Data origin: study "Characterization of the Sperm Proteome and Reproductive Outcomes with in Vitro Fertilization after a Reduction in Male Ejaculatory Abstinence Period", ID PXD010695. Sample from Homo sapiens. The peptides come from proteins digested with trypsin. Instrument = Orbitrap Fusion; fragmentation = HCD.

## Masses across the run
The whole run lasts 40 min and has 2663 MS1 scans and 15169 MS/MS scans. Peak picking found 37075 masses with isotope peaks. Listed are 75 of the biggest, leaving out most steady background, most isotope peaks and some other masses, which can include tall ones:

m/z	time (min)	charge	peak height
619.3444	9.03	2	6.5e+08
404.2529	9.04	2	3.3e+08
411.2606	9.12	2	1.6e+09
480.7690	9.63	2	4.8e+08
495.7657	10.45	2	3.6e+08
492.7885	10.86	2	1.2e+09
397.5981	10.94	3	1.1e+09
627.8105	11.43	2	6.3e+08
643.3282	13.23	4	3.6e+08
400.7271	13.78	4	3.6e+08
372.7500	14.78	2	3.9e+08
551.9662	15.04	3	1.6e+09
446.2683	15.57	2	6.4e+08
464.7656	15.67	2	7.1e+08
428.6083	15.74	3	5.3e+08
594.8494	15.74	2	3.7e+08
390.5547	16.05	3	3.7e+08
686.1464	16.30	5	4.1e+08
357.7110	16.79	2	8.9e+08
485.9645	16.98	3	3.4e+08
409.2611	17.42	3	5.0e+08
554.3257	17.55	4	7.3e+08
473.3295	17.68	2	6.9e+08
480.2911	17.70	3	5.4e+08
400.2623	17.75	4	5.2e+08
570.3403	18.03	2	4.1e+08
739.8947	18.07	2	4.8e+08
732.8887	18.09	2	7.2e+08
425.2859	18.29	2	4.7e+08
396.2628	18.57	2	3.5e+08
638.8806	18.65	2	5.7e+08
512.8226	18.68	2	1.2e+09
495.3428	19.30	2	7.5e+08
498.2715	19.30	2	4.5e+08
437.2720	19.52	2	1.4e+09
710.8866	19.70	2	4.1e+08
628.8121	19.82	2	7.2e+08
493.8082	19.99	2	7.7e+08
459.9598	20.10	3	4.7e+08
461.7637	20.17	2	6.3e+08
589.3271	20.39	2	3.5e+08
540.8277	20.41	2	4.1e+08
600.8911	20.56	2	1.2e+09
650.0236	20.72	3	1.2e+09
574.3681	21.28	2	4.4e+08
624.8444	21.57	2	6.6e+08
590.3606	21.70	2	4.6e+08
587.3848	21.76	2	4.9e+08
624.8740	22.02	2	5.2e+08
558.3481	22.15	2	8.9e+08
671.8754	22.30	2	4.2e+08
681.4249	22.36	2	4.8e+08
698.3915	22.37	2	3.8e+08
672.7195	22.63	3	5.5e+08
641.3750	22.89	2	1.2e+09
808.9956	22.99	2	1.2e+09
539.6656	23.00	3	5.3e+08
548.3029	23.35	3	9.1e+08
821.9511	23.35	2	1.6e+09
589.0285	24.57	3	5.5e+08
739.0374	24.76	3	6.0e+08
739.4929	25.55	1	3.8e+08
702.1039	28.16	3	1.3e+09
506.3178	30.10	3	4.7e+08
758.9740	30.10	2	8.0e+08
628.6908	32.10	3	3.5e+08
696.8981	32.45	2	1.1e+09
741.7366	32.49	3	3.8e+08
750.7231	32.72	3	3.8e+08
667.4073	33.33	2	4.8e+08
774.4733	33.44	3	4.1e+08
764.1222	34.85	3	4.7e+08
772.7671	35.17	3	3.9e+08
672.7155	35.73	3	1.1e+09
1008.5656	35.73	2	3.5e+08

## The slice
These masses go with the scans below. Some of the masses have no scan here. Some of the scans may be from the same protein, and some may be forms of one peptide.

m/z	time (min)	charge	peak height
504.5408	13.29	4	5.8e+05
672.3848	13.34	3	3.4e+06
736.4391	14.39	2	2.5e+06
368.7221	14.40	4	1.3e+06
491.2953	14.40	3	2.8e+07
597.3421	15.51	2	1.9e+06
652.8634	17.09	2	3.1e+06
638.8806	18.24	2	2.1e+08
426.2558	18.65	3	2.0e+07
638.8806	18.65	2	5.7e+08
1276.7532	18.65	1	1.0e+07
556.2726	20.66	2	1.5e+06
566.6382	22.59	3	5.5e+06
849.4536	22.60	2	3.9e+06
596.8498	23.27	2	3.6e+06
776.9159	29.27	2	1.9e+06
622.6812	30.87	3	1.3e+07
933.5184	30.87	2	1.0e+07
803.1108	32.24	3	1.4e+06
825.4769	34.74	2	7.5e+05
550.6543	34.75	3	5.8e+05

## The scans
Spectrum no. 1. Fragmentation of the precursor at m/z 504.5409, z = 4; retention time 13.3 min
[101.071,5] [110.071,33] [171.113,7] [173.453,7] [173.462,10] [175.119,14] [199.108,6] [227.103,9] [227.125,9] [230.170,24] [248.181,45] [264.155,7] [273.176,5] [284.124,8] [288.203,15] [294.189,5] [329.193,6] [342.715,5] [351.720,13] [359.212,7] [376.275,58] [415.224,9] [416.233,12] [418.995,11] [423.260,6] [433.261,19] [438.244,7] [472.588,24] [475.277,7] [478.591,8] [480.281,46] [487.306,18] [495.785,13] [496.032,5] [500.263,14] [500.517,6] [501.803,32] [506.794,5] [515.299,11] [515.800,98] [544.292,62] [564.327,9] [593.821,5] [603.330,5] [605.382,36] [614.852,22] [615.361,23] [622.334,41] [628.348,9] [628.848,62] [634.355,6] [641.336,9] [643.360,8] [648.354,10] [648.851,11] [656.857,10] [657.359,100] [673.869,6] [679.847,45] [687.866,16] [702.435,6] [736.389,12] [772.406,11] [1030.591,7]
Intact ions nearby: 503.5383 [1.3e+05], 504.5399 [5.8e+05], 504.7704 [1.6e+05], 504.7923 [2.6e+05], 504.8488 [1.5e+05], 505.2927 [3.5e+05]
Assignments: 376.275 [y(1)], 605.382 [y(3)], 702.435 [y(4)], 351.720 [y(4)(2+)], 359.212 [b(1)], 423.260 [b(3)(2+)], 480.281 [b(4)(2+)], 1030.591 [b(5)], 515.800 [b(5)(2+)], 564.327 [b(6)(2+)], 628.848 [b(7)(2+)], 657.359 [b(8)(2+)], 487.306 [y(2)-NH3], 294.189 [y(3)-H2O(2+)], 342.715 [y(4)-H2O(2+)], 641.336 [y(10)-H2O(2+)], 506.794 [b(5)-H2O(2+)], 648.354 [b(8)-H2O(2+)], 648.851 [b(8)-NH3(2+)], 171.113 [internal PT-CO], 199.108 [internal PT], 227.103 [internal PE], 284.124 [internal PEG], 101.071 [imm Q], 230.170 [whole tag]
Best candidate: (+229.16)-EK(+229.16)ENAPEGPTQK(+229.16) (almost certain, 99%)
Source protein: Sperm-associated antigen 16 protein (SPAG16, Q8N0X2)

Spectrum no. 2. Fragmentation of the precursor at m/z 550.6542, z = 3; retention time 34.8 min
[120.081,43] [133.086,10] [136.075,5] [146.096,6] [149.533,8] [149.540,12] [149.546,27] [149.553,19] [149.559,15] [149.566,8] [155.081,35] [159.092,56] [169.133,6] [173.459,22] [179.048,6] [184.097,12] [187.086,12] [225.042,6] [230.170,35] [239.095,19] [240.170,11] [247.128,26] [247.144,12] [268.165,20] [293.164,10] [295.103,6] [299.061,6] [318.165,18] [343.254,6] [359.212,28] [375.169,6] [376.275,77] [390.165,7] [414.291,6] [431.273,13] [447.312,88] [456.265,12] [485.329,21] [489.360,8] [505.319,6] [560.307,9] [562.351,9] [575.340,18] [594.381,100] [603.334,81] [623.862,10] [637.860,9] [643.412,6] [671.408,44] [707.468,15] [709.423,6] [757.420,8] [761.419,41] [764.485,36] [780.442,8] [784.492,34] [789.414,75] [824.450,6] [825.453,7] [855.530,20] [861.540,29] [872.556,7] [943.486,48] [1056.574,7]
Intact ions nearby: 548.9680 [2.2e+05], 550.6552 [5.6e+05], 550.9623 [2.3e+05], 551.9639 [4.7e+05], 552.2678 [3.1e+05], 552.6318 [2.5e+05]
Assignments: 376.275 [y(1)], 447.312 [y(2)], 594.381 [y(3)], 707.468 [y(4)], 764.485 [y(5)], 861.540 [y(6)], 431.273 [y(6)(2+)], 359.212 [b(1)], 456.265 [b(2)], 603.334 [b(3)], 789.414 [b(4)], 943.486 [b(6)], 1056.574 [b(7)], 637.860 [y(9)-NH3(2+)], 575.340 [a(3)], 761.419 [a(4)], 155.081 [internal PG], 268.165 [internal PGL], 120.081 [imm F], 159.092 [imm W], 230.170 [whole tag]
Best candidate: (+229.16)-EPFWPGLFAK(+229.16) (almost certain, 99%)
Source protein: Large ribosomal subunit protein P1 (RPLP1, P05386)

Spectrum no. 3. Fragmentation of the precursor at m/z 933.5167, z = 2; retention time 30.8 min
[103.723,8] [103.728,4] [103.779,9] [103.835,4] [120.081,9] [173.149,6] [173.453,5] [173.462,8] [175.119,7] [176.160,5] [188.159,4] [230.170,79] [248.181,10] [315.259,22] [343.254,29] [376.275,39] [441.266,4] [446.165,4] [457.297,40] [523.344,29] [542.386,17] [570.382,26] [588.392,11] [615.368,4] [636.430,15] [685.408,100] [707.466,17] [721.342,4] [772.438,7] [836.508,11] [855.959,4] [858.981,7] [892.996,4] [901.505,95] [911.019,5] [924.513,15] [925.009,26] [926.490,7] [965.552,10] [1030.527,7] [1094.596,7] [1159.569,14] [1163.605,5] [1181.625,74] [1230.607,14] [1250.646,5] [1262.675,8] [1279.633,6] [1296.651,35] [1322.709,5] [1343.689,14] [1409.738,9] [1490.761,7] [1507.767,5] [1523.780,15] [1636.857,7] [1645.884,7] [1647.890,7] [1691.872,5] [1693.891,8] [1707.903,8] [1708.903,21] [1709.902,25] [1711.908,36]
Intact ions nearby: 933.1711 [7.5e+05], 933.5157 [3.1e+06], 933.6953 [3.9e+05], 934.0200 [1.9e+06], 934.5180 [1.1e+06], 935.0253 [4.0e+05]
Assignments: 376.275 [y(1)], 523.344 [y(2)], 636.430 [y(3)], 707.466 [y(4)], 836.508 [y(5)], 965.552 [y(6)], 1094.596 [y(7)], 1181.625 [y(8)], 1296.651 [y(9)], 1409.738 [y(10)], 1523.780 [y(11)], 343.254 [b(1)], 457.297 [b(2)], 570.382 [b(3)], 685.408 [b(4)], 772.438 [b(5)], 1030.527 [b(7)], 1159.569 [b(8)], 1230.607 [b(9)], 1343.689 [b(10)], 1490.761 [b(11)], 1163.605 [y(8)-H2O], 1279.633 [y(9)-NH3], 315.259 [a(1)], 542.386 [a(3)], 924.513 [precursor-H2O(2+)], 925.009 [precursor-NH3(2+)], 120.081 [imm F], 230.170 [whole tag]
Best candidate: (+229.16)-INLN(+0.98)SEEEALFK(+229.16) (almost certain, 99%)
Source protein: L-lactate dehydrogenase C chain (LDHC, P07864)

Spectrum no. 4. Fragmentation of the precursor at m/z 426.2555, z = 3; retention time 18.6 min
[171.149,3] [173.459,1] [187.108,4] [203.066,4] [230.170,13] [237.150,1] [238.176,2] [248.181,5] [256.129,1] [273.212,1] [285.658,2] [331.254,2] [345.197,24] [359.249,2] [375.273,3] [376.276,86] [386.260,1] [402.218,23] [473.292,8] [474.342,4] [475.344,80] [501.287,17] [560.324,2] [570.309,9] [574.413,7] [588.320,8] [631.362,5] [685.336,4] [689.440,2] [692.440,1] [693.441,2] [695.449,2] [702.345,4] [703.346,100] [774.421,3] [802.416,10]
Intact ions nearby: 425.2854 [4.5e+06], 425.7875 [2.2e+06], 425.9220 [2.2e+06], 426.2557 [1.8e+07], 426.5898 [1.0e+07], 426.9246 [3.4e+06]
Assignments: 376.276 [y(1)], 475.344 [y(2)], 238.176 [y(2)(2+)], 574.413 [y(3)], 689.440 [y(4)], 345.197 [b(1)], 402.218 [b(2)], 501.287 [b(3)], 588.320 [b(4)], 703.346 [b(5)], 802.416 [b(6)], 359.249 [y(1)-NH3], 570.309 [b(4)-H2O], 685.336 [b(5)-H2O], 473.292 [a(3)], 560.324 [a(4)], 774.421 [a(6)], 187.108 [internal VS], 203.066 [internal SD], 230.170 [whole tag]
Best candidate: (+229.16)-N(+0.98)GVSDVVK(+229.16) (almost certain, 99%)
Source protein: L-lactate dehydrogenase C chain (LDHC, P07864)

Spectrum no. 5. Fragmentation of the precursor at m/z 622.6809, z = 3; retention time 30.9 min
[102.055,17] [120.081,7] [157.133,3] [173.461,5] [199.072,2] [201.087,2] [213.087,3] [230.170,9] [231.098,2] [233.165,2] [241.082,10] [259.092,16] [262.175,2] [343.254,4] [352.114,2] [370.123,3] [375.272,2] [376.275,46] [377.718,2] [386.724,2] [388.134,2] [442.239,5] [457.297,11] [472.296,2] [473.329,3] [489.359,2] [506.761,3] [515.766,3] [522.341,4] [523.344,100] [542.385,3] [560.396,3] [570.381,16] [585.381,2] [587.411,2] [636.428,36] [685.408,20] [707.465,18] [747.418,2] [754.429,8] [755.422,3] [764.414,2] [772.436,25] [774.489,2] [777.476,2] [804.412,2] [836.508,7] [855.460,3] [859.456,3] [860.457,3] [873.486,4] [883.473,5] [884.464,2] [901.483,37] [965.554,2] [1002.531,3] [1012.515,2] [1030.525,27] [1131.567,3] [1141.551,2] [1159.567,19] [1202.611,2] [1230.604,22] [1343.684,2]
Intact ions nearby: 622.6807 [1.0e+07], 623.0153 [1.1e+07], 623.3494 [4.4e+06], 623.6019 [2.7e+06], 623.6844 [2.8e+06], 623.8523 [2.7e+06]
The same neutral mass as scan 3, at another charge and at about the same time. The peaks in common include scan 3's b(9), b(10), y(1), y(2), y(3), y(4), y(5) and y(6).
Assignments: 376.275 [y(1)], 523.344 [y(2)], 262.175 [y(2)(2+)], 636.428 [y(3)], 707.465 [y(4)], 836.508 [y(5)], 965.554 [y(6)], 343.254 [b(1)], 457.297 [b(2)], 570.381 [b(3)], 685.408 [b(4)], 772.436 [b(5)], 901.483 [b(6)], 1030.525 [b(7)], 1159.567 [b(8)], 1230.604 [b(9)], 1343.684 [b(10)], 754.429 [b(5)-H2O], 883.473 [b(6)-H2O], 884.464 [b(6)-NH3], 1012.515 [b(7)-H2O], 1141.551 [b(8)-H2O], 542.385 [a(3)], 873.486 [a(6)], 1002.531 [a(7)], 1131.567 [a(8)], 1202.611 [a(9)], 201.087 [internal EA], 231.098 [internal EE-CO], 241.082 [internal EE-H2O], 259.092 [internal EE], 370.123 [internal EEE-H2O], 388.134 [internal EEE], 102.055 [imm E], 120.081 [imm F], 230.170 [whole tag]
Best candidate: (+229.16)-INLN(+0.98)SEEEALFK(+229.16) (almost certain, 99%)
Source protein: L-lactate dehydrogenase C chain (LDHC, P07864)

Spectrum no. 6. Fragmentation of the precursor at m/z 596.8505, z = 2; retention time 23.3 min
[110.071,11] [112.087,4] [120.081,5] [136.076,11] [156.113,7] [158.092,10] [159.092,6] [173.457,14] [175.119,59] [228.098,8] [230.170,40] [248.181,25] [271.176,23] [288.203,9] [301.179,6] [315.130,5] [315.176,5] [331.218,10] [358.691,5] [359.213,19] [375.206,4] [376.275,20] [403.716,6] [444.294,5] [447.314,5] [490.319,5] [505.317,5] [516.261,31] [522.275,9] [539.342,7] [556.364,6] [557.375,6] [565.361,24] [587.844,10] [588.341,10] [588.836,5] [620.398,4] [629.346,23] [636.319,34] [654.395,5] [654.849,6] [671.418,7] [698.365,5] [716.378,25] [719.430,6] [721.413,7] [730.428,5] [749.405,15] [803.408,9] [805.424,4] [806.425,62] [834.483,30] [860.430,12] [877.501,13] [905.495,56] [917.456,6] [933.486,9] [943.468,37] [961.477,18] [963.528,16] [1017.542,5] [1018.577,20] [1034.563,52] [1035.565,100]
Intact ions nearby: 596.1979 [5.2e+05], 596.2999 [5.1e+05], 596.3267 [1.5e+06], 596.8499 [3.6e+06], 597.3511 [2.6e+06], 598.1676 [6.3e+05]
Assignments: 175.119 [y(1)], 288.203 [y(2)], 444.294 [y(4)], 557.375 [y(5)], 671.418 [y(6)], 834.483 [y(7)], 359.213 [b(1)], 522.275 [b(2)], 636.319 [b(3)], 749.405 [b(4)], 806.425 [b(5)], 905.495 [b(6)], 1018.577 [b(7)], 158.092 [y(1)-NH3], 271.176 [y(2)-NH3], 654.395 [y(6)-NH3], 331.218 [a(1)], 721.413 [a(4)], 877.501 [a(6)], 587.844 [precursor-H2O(2+)], 112.087 [imm R-NH3], 136.076 [imm Y], 230.170 [whole tag], 588.341 [precursor-H2O(2+)+i]
Best candidate: (+229.16)-EYNIGVLR (almost certain, 99%)
Source protein: Ubiquitin carboxyl-terminal hydrolase 9X (USP9X, Q93008) (or a close relative)

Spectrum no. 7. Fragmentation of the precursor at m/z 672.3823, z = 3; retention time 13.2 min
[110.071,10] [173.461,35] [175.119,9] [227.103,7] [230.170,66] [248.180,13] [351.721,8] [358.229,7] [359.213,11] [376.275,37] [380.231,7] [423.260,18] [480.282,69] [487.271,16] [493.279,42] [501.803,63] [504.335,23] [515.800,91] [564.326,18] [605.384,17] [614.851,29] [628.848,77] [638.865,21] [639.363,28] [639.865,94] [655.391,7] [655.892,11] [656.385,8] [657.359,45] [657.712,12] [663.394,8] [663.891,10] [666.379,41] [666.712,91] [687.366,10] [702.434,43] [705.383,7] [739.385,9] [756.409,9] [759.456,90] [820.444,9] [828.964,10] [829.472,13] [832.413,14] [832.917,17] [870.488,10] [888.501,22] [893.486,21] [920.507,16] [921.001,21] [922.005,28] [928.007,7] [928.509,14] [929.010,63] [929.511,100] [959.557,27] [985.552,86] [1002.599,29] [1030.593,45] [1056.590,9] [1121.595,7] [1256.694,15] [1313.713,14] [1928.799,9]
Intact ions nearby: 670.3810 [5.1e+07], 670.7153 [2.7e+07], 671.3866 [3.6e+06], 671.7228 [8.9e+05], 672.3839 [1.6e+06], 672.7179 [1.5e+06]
Same neutral mass as scan 1, in a different charge state and at about the same time. Recurring here: scan 1's b(5)(2+), b(6)(2+), b(7)(2+), b(8)(2+), y(1), y(3), y(4) and y(4)(2+).
Assignments: 376.275 [y(1)], 504.335 [y(2)], 605.384 [y(3)], 702.434 [y(4)], 351.721 [y(4)(2+)], 759.456 [y(5)], 380.231 [y(5)(2+)], 888.501 [y(6)], 985.552 [y(7)], 493.279 [y(7)(2+)], 1056.590 [y(8)], 828.964 [y(11)(2+)], 359.213 [b(1)], 423.260 [b(3)(2+)], 959.557 [b(4)], 480.282 [b(4)(2+)], 1030.593 [b(5)], 515.800 [b(5)(2+)], 564.326 [b(6)(2+)], 1256.694 [b(7)], 628.848 [b(7)(2+)], 1313.713 [b(8)], 657.359 [b(8)(2+)], 756.409 [b(10)(2+)], 820.444 [b(11)(2+)], 870.488 [y(6)-H2O], 1002.599 [a(5)], 666.379 [precursor-H2O(3+)], 666.712 [precursor-NH3(3+)], 227.103 [internal PE], 230.170 [whole tag], 829.472 [y(11)(2+)+i]
Best candidate: (+229.16)-EK(+229.16)ENAPEGPTQK(+229.16) (almost certain, 99%)
Source protein: Sperm-associated antigen 16 protein (SPAG16, Q8N0X2)

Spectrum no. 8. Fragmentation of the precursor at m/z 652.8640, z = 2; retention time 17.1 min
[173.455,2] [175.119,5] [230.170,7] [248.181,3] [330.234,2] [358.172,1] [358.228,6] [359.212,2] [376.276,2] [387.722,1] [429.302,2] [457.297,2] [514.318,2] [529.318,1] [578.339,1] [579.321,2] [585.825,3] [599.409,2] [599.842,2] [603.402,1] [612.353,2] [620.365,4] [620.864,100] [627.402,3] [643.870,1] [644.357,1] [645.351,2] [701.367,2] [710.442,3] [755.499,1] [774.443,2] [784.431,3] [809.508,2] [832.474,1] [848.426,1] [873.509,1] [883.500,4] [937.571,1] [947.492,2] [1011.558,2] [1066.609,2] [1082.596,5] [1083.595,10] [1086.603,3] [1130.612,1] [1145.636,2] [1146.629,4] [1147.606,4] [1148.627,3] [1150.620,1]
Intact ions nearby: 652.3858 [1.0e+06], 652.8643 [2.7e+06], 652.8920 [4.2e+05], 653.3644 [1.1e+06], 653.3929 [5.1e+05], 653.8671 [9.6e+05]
Assignments: 175.119 [y(1)], 848.426 [y(7)], 947.492 [y(8)], 358.228 [b(1)], 457.297 [b(2)], 514.318 [b(3)], 627.402 [b(4)], 774.443 [b(5)], 873.509 [b(6)], 1130.612 [b(8)], 784.431 [y(7)-CH4SO], 883.500 [y(8)-CH4SO], 710.442 [b(5)-CH4SO], 809.508 [b(6)-CH4SO], 937.571 [b(7)-CH4SO], 1066.609 [b(8)-CH4SO], 330.234 [a(1)], 429.302 [a(2)], 599.409 [a(4)], 620.864 [precursor-CH4SO(2+)], 644.357 [precursor-NH3(2+)], 230.170 [whole tag]
Best candidate: (+229.16)-QVGLM(+15.99)VQER (highly likely, 90%)
Source protein: Alpha-aminoadipic semialdehyde dehydrogenase (ALDH7A1, P49419)

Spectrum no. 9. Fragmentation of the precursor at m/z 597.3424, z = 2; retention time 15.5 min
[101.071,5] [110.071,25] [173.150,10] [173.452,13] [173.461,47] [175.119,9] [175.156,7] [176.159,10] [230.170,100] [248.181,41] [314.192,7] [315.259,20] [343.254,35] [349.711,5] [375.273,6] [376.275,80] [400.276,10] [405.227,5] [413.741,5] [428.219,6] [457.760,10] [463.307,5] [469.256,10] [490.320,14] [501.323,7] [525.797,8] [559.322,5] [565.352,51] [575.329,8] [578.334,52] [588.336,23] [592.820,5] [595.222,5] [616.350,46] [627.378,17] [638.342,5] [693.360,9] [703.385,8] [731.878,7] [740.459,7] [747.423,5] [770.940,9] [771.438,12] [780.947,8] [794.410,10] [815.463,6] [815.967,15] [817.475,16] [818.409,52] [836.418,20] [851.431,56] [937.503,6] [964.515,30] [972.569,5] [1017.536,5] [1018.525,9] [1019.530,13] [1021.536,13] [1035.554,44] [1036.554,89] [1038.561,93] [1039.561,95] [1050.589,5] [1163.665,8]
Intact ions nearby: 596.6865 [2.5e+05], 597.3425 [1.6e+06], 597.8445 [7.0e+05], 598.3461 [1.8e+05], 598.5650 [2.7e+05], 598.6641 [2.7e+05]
Assignments: 376.275 [y(1)], 578.334 [y(3)], 693.360 [y(4)], 794.410 [y(5)], 851.431 [y(6)], 343.254 [b(1)], 400.276 [b(2)], 501.323 [b(3)], 616.350 [b(4)], 703.385 [b(5)], 818.409 [b(6)], 315.259 [a(1)], 588.336 [precursor-H2O(2+)], 230.170 [whole tag]
Best candidate: (+229.16)-LGTDSDK(+229.16) (almost certain, 99%)
Source protein: L-lactate dehydrogenase C chain (LDHC, P07864)

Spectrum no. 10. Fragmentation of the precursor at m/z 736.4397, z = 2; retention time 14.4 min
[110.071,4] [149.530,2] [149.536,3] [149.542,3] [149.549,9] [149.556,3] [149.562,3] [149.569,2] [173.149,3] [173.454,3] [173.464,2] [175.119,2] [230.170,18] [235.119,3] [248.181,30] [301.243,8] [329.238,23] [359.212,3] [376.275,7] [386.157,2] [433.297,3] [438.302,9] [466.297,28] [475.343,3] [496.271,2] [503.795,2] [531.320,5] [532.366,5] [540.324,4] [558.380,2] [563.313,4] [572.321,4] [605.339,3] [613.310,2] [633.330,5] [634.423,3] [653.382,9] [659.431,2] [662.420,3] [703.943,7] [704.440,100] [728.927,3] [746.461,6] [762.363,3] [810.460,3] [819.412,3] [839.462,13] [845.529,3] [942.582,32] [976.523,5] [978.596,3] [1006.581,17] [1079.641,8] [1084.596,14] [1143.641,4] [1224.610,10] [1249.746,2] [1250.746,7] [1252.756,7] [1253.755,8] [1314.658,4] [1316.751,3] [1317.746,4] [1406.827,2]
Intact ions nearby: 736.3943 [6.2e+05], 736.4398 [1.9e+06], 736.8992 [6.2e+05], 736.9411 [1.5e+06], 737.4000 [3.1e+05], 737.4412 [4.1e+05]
Assignments: 376.275 [y(1)], 475.343 [y(2)], 810.460 [y(5)], 1006.581 [y(7)], 503.795 [y(7)(2+)], 1143.641 [y(8)], 572.321 [y(8)(2+)], 329.238 [b(1)], 466.297 [b(2)], 662.420 [b(4)], 558.380 [y(3)-CH4SO], 659.431 [y(4)-CH4SO], 746.461 [y(5)-CH4SO], 845.529 [y(6)-CH4SO], 942.582 [y(7)-CH4SO], 1079.641 [y(8)-CH4SO], 540.324 [y(8)-CH4SO(2+)], 563.313 [y(8)-H2O(2+)], 301.243 [a(1)], 438.302 [a(2)], 634.423 [a(4)], 704.440 [precursor-CH4SO(2+)], 110.071 [imm H], 230.170 [whole tag]
Best candidate: (+229.16)-VHPVSTM(+15.99)VK(+229.16) (almost certain, 99%)
Source protein: L-lactate dehydrogenase C chain (LDHC, P07864)

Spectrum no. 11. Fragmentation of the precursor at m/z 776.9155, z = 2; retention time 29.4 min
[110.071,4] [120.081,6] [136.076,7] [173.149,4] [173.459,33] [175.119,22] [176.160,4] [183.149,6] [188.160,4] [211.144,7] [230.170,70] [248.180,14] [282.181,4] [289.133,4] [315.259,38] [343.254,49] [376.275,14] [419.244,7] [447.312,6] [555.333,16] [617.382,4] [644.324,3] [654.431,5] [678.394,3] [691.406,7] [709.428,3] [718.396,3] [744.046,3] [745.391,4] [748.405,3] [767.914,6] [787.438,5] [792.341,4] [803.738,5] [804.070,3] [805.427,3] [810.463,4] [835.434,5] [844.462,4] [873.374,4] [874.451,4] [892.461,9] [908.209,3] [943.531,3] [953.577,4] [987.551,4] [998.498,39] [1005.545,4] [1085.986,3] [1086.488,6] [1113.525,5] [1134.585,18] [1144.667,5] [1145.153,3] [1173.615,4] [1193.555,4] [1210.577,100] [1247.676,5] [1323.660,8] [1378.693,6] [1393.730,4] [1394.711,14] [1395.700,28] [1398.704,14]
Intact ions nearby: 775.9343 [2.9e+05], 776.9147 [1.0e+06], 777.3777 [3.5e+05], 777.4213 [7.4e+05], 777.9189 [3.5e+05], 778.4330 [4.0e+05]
Assignments: 175.119 [y(1)], 419.244 [y(3)], 748.405 [y(6)], 835.434 [y(7)], 998.498 [y(8)], 1113.525 [y(9)], 1210.577 [y(10)], 343.254 [b(1)], 555.333 [b(3)], 718.396 [b(4)], 805.427 [b(5)], 892.461 [b(6)], 1005.545 [b(7)], 1134.585 [b(8)], 1247.676 [b(9)], 289.133 [y(2)-NH3], 1193.555 [y(10)-NH3], 874.451 [b(6)-H2O], 315.259 [a(1)], 767.914 [precursor-H2O(2+)], 136.076 [imm Y], 230.170 [whole tag]
Best candidate: (+229.16)-LPDYSSIEIMR (almost certain, 99%)
Source protein: E3 ubiquitin-protein ligase TRIP12 (TRIP12, Q14669)

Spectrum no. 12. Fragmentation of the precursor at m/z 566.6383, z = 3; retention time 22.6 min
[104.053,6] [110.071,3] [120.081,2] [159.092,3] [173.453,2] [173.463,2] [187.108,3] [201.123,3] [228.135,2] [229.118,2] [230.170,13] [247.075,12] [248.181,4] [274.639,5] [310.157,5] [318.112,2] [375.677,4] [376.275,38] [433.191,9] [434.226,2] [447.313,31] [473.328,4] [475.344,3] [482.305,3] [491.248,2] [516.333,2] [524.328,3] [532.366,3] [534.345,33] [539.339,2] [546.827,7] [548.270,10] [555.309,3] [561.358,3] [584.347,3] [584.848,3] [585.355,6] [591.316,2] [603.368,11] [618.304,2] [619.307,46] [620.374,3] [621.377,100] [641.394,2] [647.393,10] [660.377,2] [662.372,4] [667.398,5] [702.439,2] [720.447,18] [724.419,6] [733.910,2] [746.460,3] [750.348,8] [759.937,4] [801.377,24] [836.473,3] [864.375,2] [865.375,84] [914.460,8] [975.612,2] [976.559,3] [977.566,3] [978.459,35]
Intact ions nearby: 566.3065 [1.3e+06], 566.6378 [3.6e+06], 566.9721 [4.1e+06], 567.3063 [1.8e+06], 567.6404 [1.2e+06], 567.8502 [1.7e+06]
Assignments: 376.275 [y(1)], 447.313 [y(2)], 534.345 [y(3)], 621.377 [y(4)], 720.447 [y(5)], 434.226 [b(2)], 491.248 [b(3)], 548.270 [b(4)], 619.307 [b(5)], 750.348 [b(6)], 865.375 [b(7)], 978.459 [b(8)], 516.333 [y(3)-H2O], 603.368 [y(4)-H2O], 702.439 [y(5)-H2O], 555.309 [b(5)-CH4SO], 801.377 [b(7)-CH4SO], 914.460 [b(8)-CH4SO], 591.316 [a(5)], 187.108 [internal VS], 201.123 [internal DL-CO], 229.118 [internal DL], 247.075 [internal MD], 318.112 [internal AMD], 104.053 [imm M], 230.170 [whole tag]
Best candidate: (+229.16)-GM(+15.99)GGAMDLVSSAK(+229.16) (almost certain, 99%)
Source protein: Succinyl-CoA:3-ketoacid coenzyme A transferase 1, mitochondrial (OXCT1, P55809)

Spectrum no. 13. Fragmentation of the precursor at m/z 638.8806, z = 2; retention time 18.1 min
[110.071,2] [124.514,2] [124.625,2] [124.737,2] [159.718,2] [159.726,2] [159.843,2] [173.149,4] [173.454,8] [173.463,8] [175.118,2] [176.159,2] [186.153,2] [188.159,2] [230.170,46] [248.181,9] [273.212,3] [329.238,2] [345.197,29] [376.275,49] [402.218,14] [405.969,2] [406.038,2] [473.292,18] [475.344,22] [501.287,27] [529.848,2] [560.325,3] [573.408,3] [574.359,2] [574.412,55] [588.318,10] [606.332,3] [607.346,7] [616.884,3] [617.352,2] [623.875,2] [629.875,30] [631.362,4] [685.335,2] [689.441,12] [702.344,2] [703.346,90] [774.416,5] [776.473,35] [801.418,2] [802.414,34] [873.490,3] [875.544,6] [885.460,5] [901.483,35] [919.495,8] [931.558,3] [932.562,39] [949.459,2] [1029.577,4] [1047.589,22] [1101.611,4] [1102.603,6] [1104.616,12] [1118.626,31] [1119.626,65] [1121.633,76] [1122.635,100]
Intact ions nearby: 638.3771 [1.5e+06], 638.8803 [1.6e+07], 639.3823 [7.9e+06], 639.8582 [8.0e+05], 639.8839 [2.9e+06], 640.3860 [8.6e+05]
Assignments: no ion series assigned
Best candidate: unassigned

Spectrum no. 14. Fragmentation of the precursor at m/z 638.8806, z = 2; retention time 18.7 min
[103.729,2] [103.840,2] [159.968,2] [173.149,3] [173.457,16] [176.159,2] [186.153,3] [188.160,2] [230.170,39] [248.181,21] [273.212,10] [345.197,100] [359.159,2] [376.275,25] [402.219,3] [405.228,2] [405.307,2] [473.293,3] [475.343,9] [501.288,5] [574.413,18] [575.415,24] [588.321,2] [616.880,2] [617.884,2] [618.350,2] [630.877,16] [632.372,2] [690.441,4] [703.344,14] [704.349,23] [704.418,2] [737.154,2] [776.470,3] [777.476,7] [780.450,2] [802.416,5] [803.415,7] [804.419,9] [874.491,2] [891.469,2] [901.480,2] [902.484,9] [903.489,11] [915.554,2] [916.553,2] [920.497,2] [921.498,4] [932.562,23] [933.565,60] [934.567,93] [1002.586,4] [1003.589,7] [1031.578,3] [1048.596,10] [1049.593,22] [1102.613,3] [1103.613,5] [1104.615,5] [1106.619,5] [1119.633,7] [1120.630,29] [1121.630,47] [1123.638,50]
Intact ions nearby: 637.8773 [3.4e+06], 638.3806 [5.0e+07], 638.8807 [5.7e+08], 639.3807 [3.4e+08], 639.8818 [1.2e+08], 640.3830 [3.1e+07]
Same neutral mass as scan 4, in a different charge state and at about the same time. Recurring here: that scan's b(2), b(3), b(4), b(5), b(6), y(1), y(2) and y(3).
Assignments: 376.275 [y(1)], 475.343 [y(2)], 574.413 [y(3)], 776.470 [y(5)], 932.562 [y(7)], 345.197 [b(1)], 402.219 [b(2)], 501.288 [b(3)], 588.321 [b(4)], 703.344 [b(5)], 802.416 [b(6)], 901.480 [b(7)], 473.293 [a(3)], 359.159 [internal GVSD], 230.170 [whole tag]
Best candidate: (+229.16)-N(+0.98)GVSDVVK(+229.16) (almost certain, 99%)
Source protein: L-lactate dehydrogenase C chain (LDHC, P07864)

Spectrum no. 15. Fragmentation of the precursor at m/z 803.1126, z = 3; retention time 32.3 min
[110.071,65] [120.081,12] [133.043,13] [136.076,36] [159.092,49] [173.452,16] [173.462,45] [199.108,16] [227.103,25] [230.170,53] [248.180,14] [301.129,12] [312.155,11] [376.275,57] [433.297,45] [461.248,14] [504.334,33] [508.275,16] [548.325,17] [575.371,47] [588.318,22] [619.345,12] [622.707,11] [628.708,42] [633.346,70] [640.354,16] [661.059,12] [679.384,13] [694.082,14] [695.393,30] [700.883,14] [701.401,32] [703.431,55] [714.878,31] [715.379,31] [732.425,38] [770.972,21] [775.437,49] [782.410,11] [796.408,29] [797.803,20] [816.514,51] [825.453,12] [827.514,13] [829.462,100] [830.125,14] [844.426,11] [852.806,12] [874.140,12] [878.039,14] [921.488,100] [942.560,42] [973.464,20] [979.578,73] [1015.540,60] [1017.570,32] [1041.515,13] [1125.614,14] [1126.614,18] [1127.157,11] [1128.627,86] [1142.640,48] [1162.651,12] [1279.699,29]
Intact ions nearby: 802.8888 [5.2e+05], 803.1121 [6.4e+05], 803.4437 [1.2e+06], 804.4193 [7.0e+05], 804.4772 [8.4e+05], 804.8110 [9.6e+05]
Assignments: 376.275 [y(1)], 504.334 [y(2)], 575.371 [y(3)], 703.431 [y(4)], 816.514 [y(5)], 979.578 [y(6)], 1142.640 [y(7)], 1279.699 [y(8)], 640.354 [y(8)(2+)], 588.318 [b(3)], 701.401 [b(4)], 829.462 [b(5)], 1015.540 [b(6)], 1128.627 [b(7)], 633.346 [b(8)(2+)], 714.878 [b(9)(2+)], 796.408 [b(10)(2+)], 1125.614 [y(7)-NH3], 301.129 [internal HY], 110.071 [imm H], 136.076 [imm Y], 159.092 [imm W], 230.170 [whole tag], 715.379 [b(9)(2+)+i], 1126.614 [y(7)-NH3+i]
Best candidate: (+229.16)-ETQLQWLHYYLQAQK(+229.16) (almost certain, 99%)
Source protein: Ethanolamine kinase 2 (ETNK2, Q9NVF9)

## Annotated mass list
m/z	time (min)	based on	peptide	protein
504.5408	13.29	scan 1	(+229.16)-EK(+229.16)ENAPEGPTQK(+229.16)	SPAG16
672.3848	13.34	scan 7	(+229.16)-EK(+229.16)ENAPEGPTQK(+229.16)	SPAG16
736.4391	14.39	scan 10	(+229.16)-VHPVSTM(+15.99)VK(+229.16)	LDHC
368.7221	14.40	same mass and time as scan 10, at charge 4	(+229.16)-VHPVSTM(+15.99)VK(+229.16)	LDHC
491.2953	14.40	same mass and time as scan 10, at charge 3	(+229.16)-VHPVSTM(+15.99)VK(+229.16)	LDHC
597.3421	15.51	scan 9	(+229.16)-LGTDSDK(+229.16)	LDHC
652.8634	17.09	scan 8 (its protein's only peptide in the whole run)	(+229.16)-QVGLM(+15.99)VQER	ALDH7A1 (rests on one peptide)
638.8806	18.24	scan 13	unassigned	-
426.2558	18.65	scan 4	(+229.16)-N(+0.98)GVSDVVK(+229.16)	LDHC
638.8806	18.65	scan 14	(+229.16)-N(+0.98)GVSDVVK(+229.16)	LDHC
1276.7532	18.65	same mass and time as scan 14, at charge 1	(+229.16)-N(+0.98)GVSDVVK(+229.16)	LDHC
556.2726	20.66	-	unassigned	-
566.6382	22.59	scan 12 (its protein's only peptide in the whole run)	(+229.16)-GM(+15.99)GGAMDLVSSAK(+229.16)	OXCT1 (rests on one peptide)
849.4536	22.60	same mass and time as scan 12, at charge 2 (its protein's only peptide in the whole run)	(+229.16)-GM(+15.99)GGAMDLVSSAK(+229.16)	OXCT1 (rests on one peptide)
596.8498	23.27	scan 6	(+229.16)-EYNIGVLR	USP9X (or a close relative)
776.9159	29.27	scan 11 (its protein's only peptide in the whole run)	(+229.16)-LPDYSSIEIMR	TRIP12 (rests on one peptide)
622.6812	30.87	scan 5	(+229.16)-INLN(+0.98)SEEEALFK(+229.16)	LDHC
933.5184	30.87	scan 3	(+229.16)-INLN(+0.98)SEEEALFK(+229.16)	LDHC
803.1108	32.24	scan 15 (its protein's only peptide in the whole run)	(+229.16)-ETQLQWLHYYLQAQK(+229.16)	ETNK2 (rests on one peptide)
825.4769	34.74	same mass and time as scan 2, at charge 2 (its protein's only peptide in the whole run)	(+229.16)-EPFWPGLFAK(+229.16)	RPLP1 (rests on one peptide)
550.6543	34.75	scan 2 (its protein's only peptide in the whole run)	(+229.16)-EPFWPGLFAK(+229.16)	RPLP1 (rests on one peptide)

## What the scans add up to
- Scans 3, 4, 5, 9, 10 and 14: 4 peptides of L-lactate dehydrogenase C chain (LDHC, P07864). These scans cover residues 218-224, 270-278 and 298-317 of its 332 residues.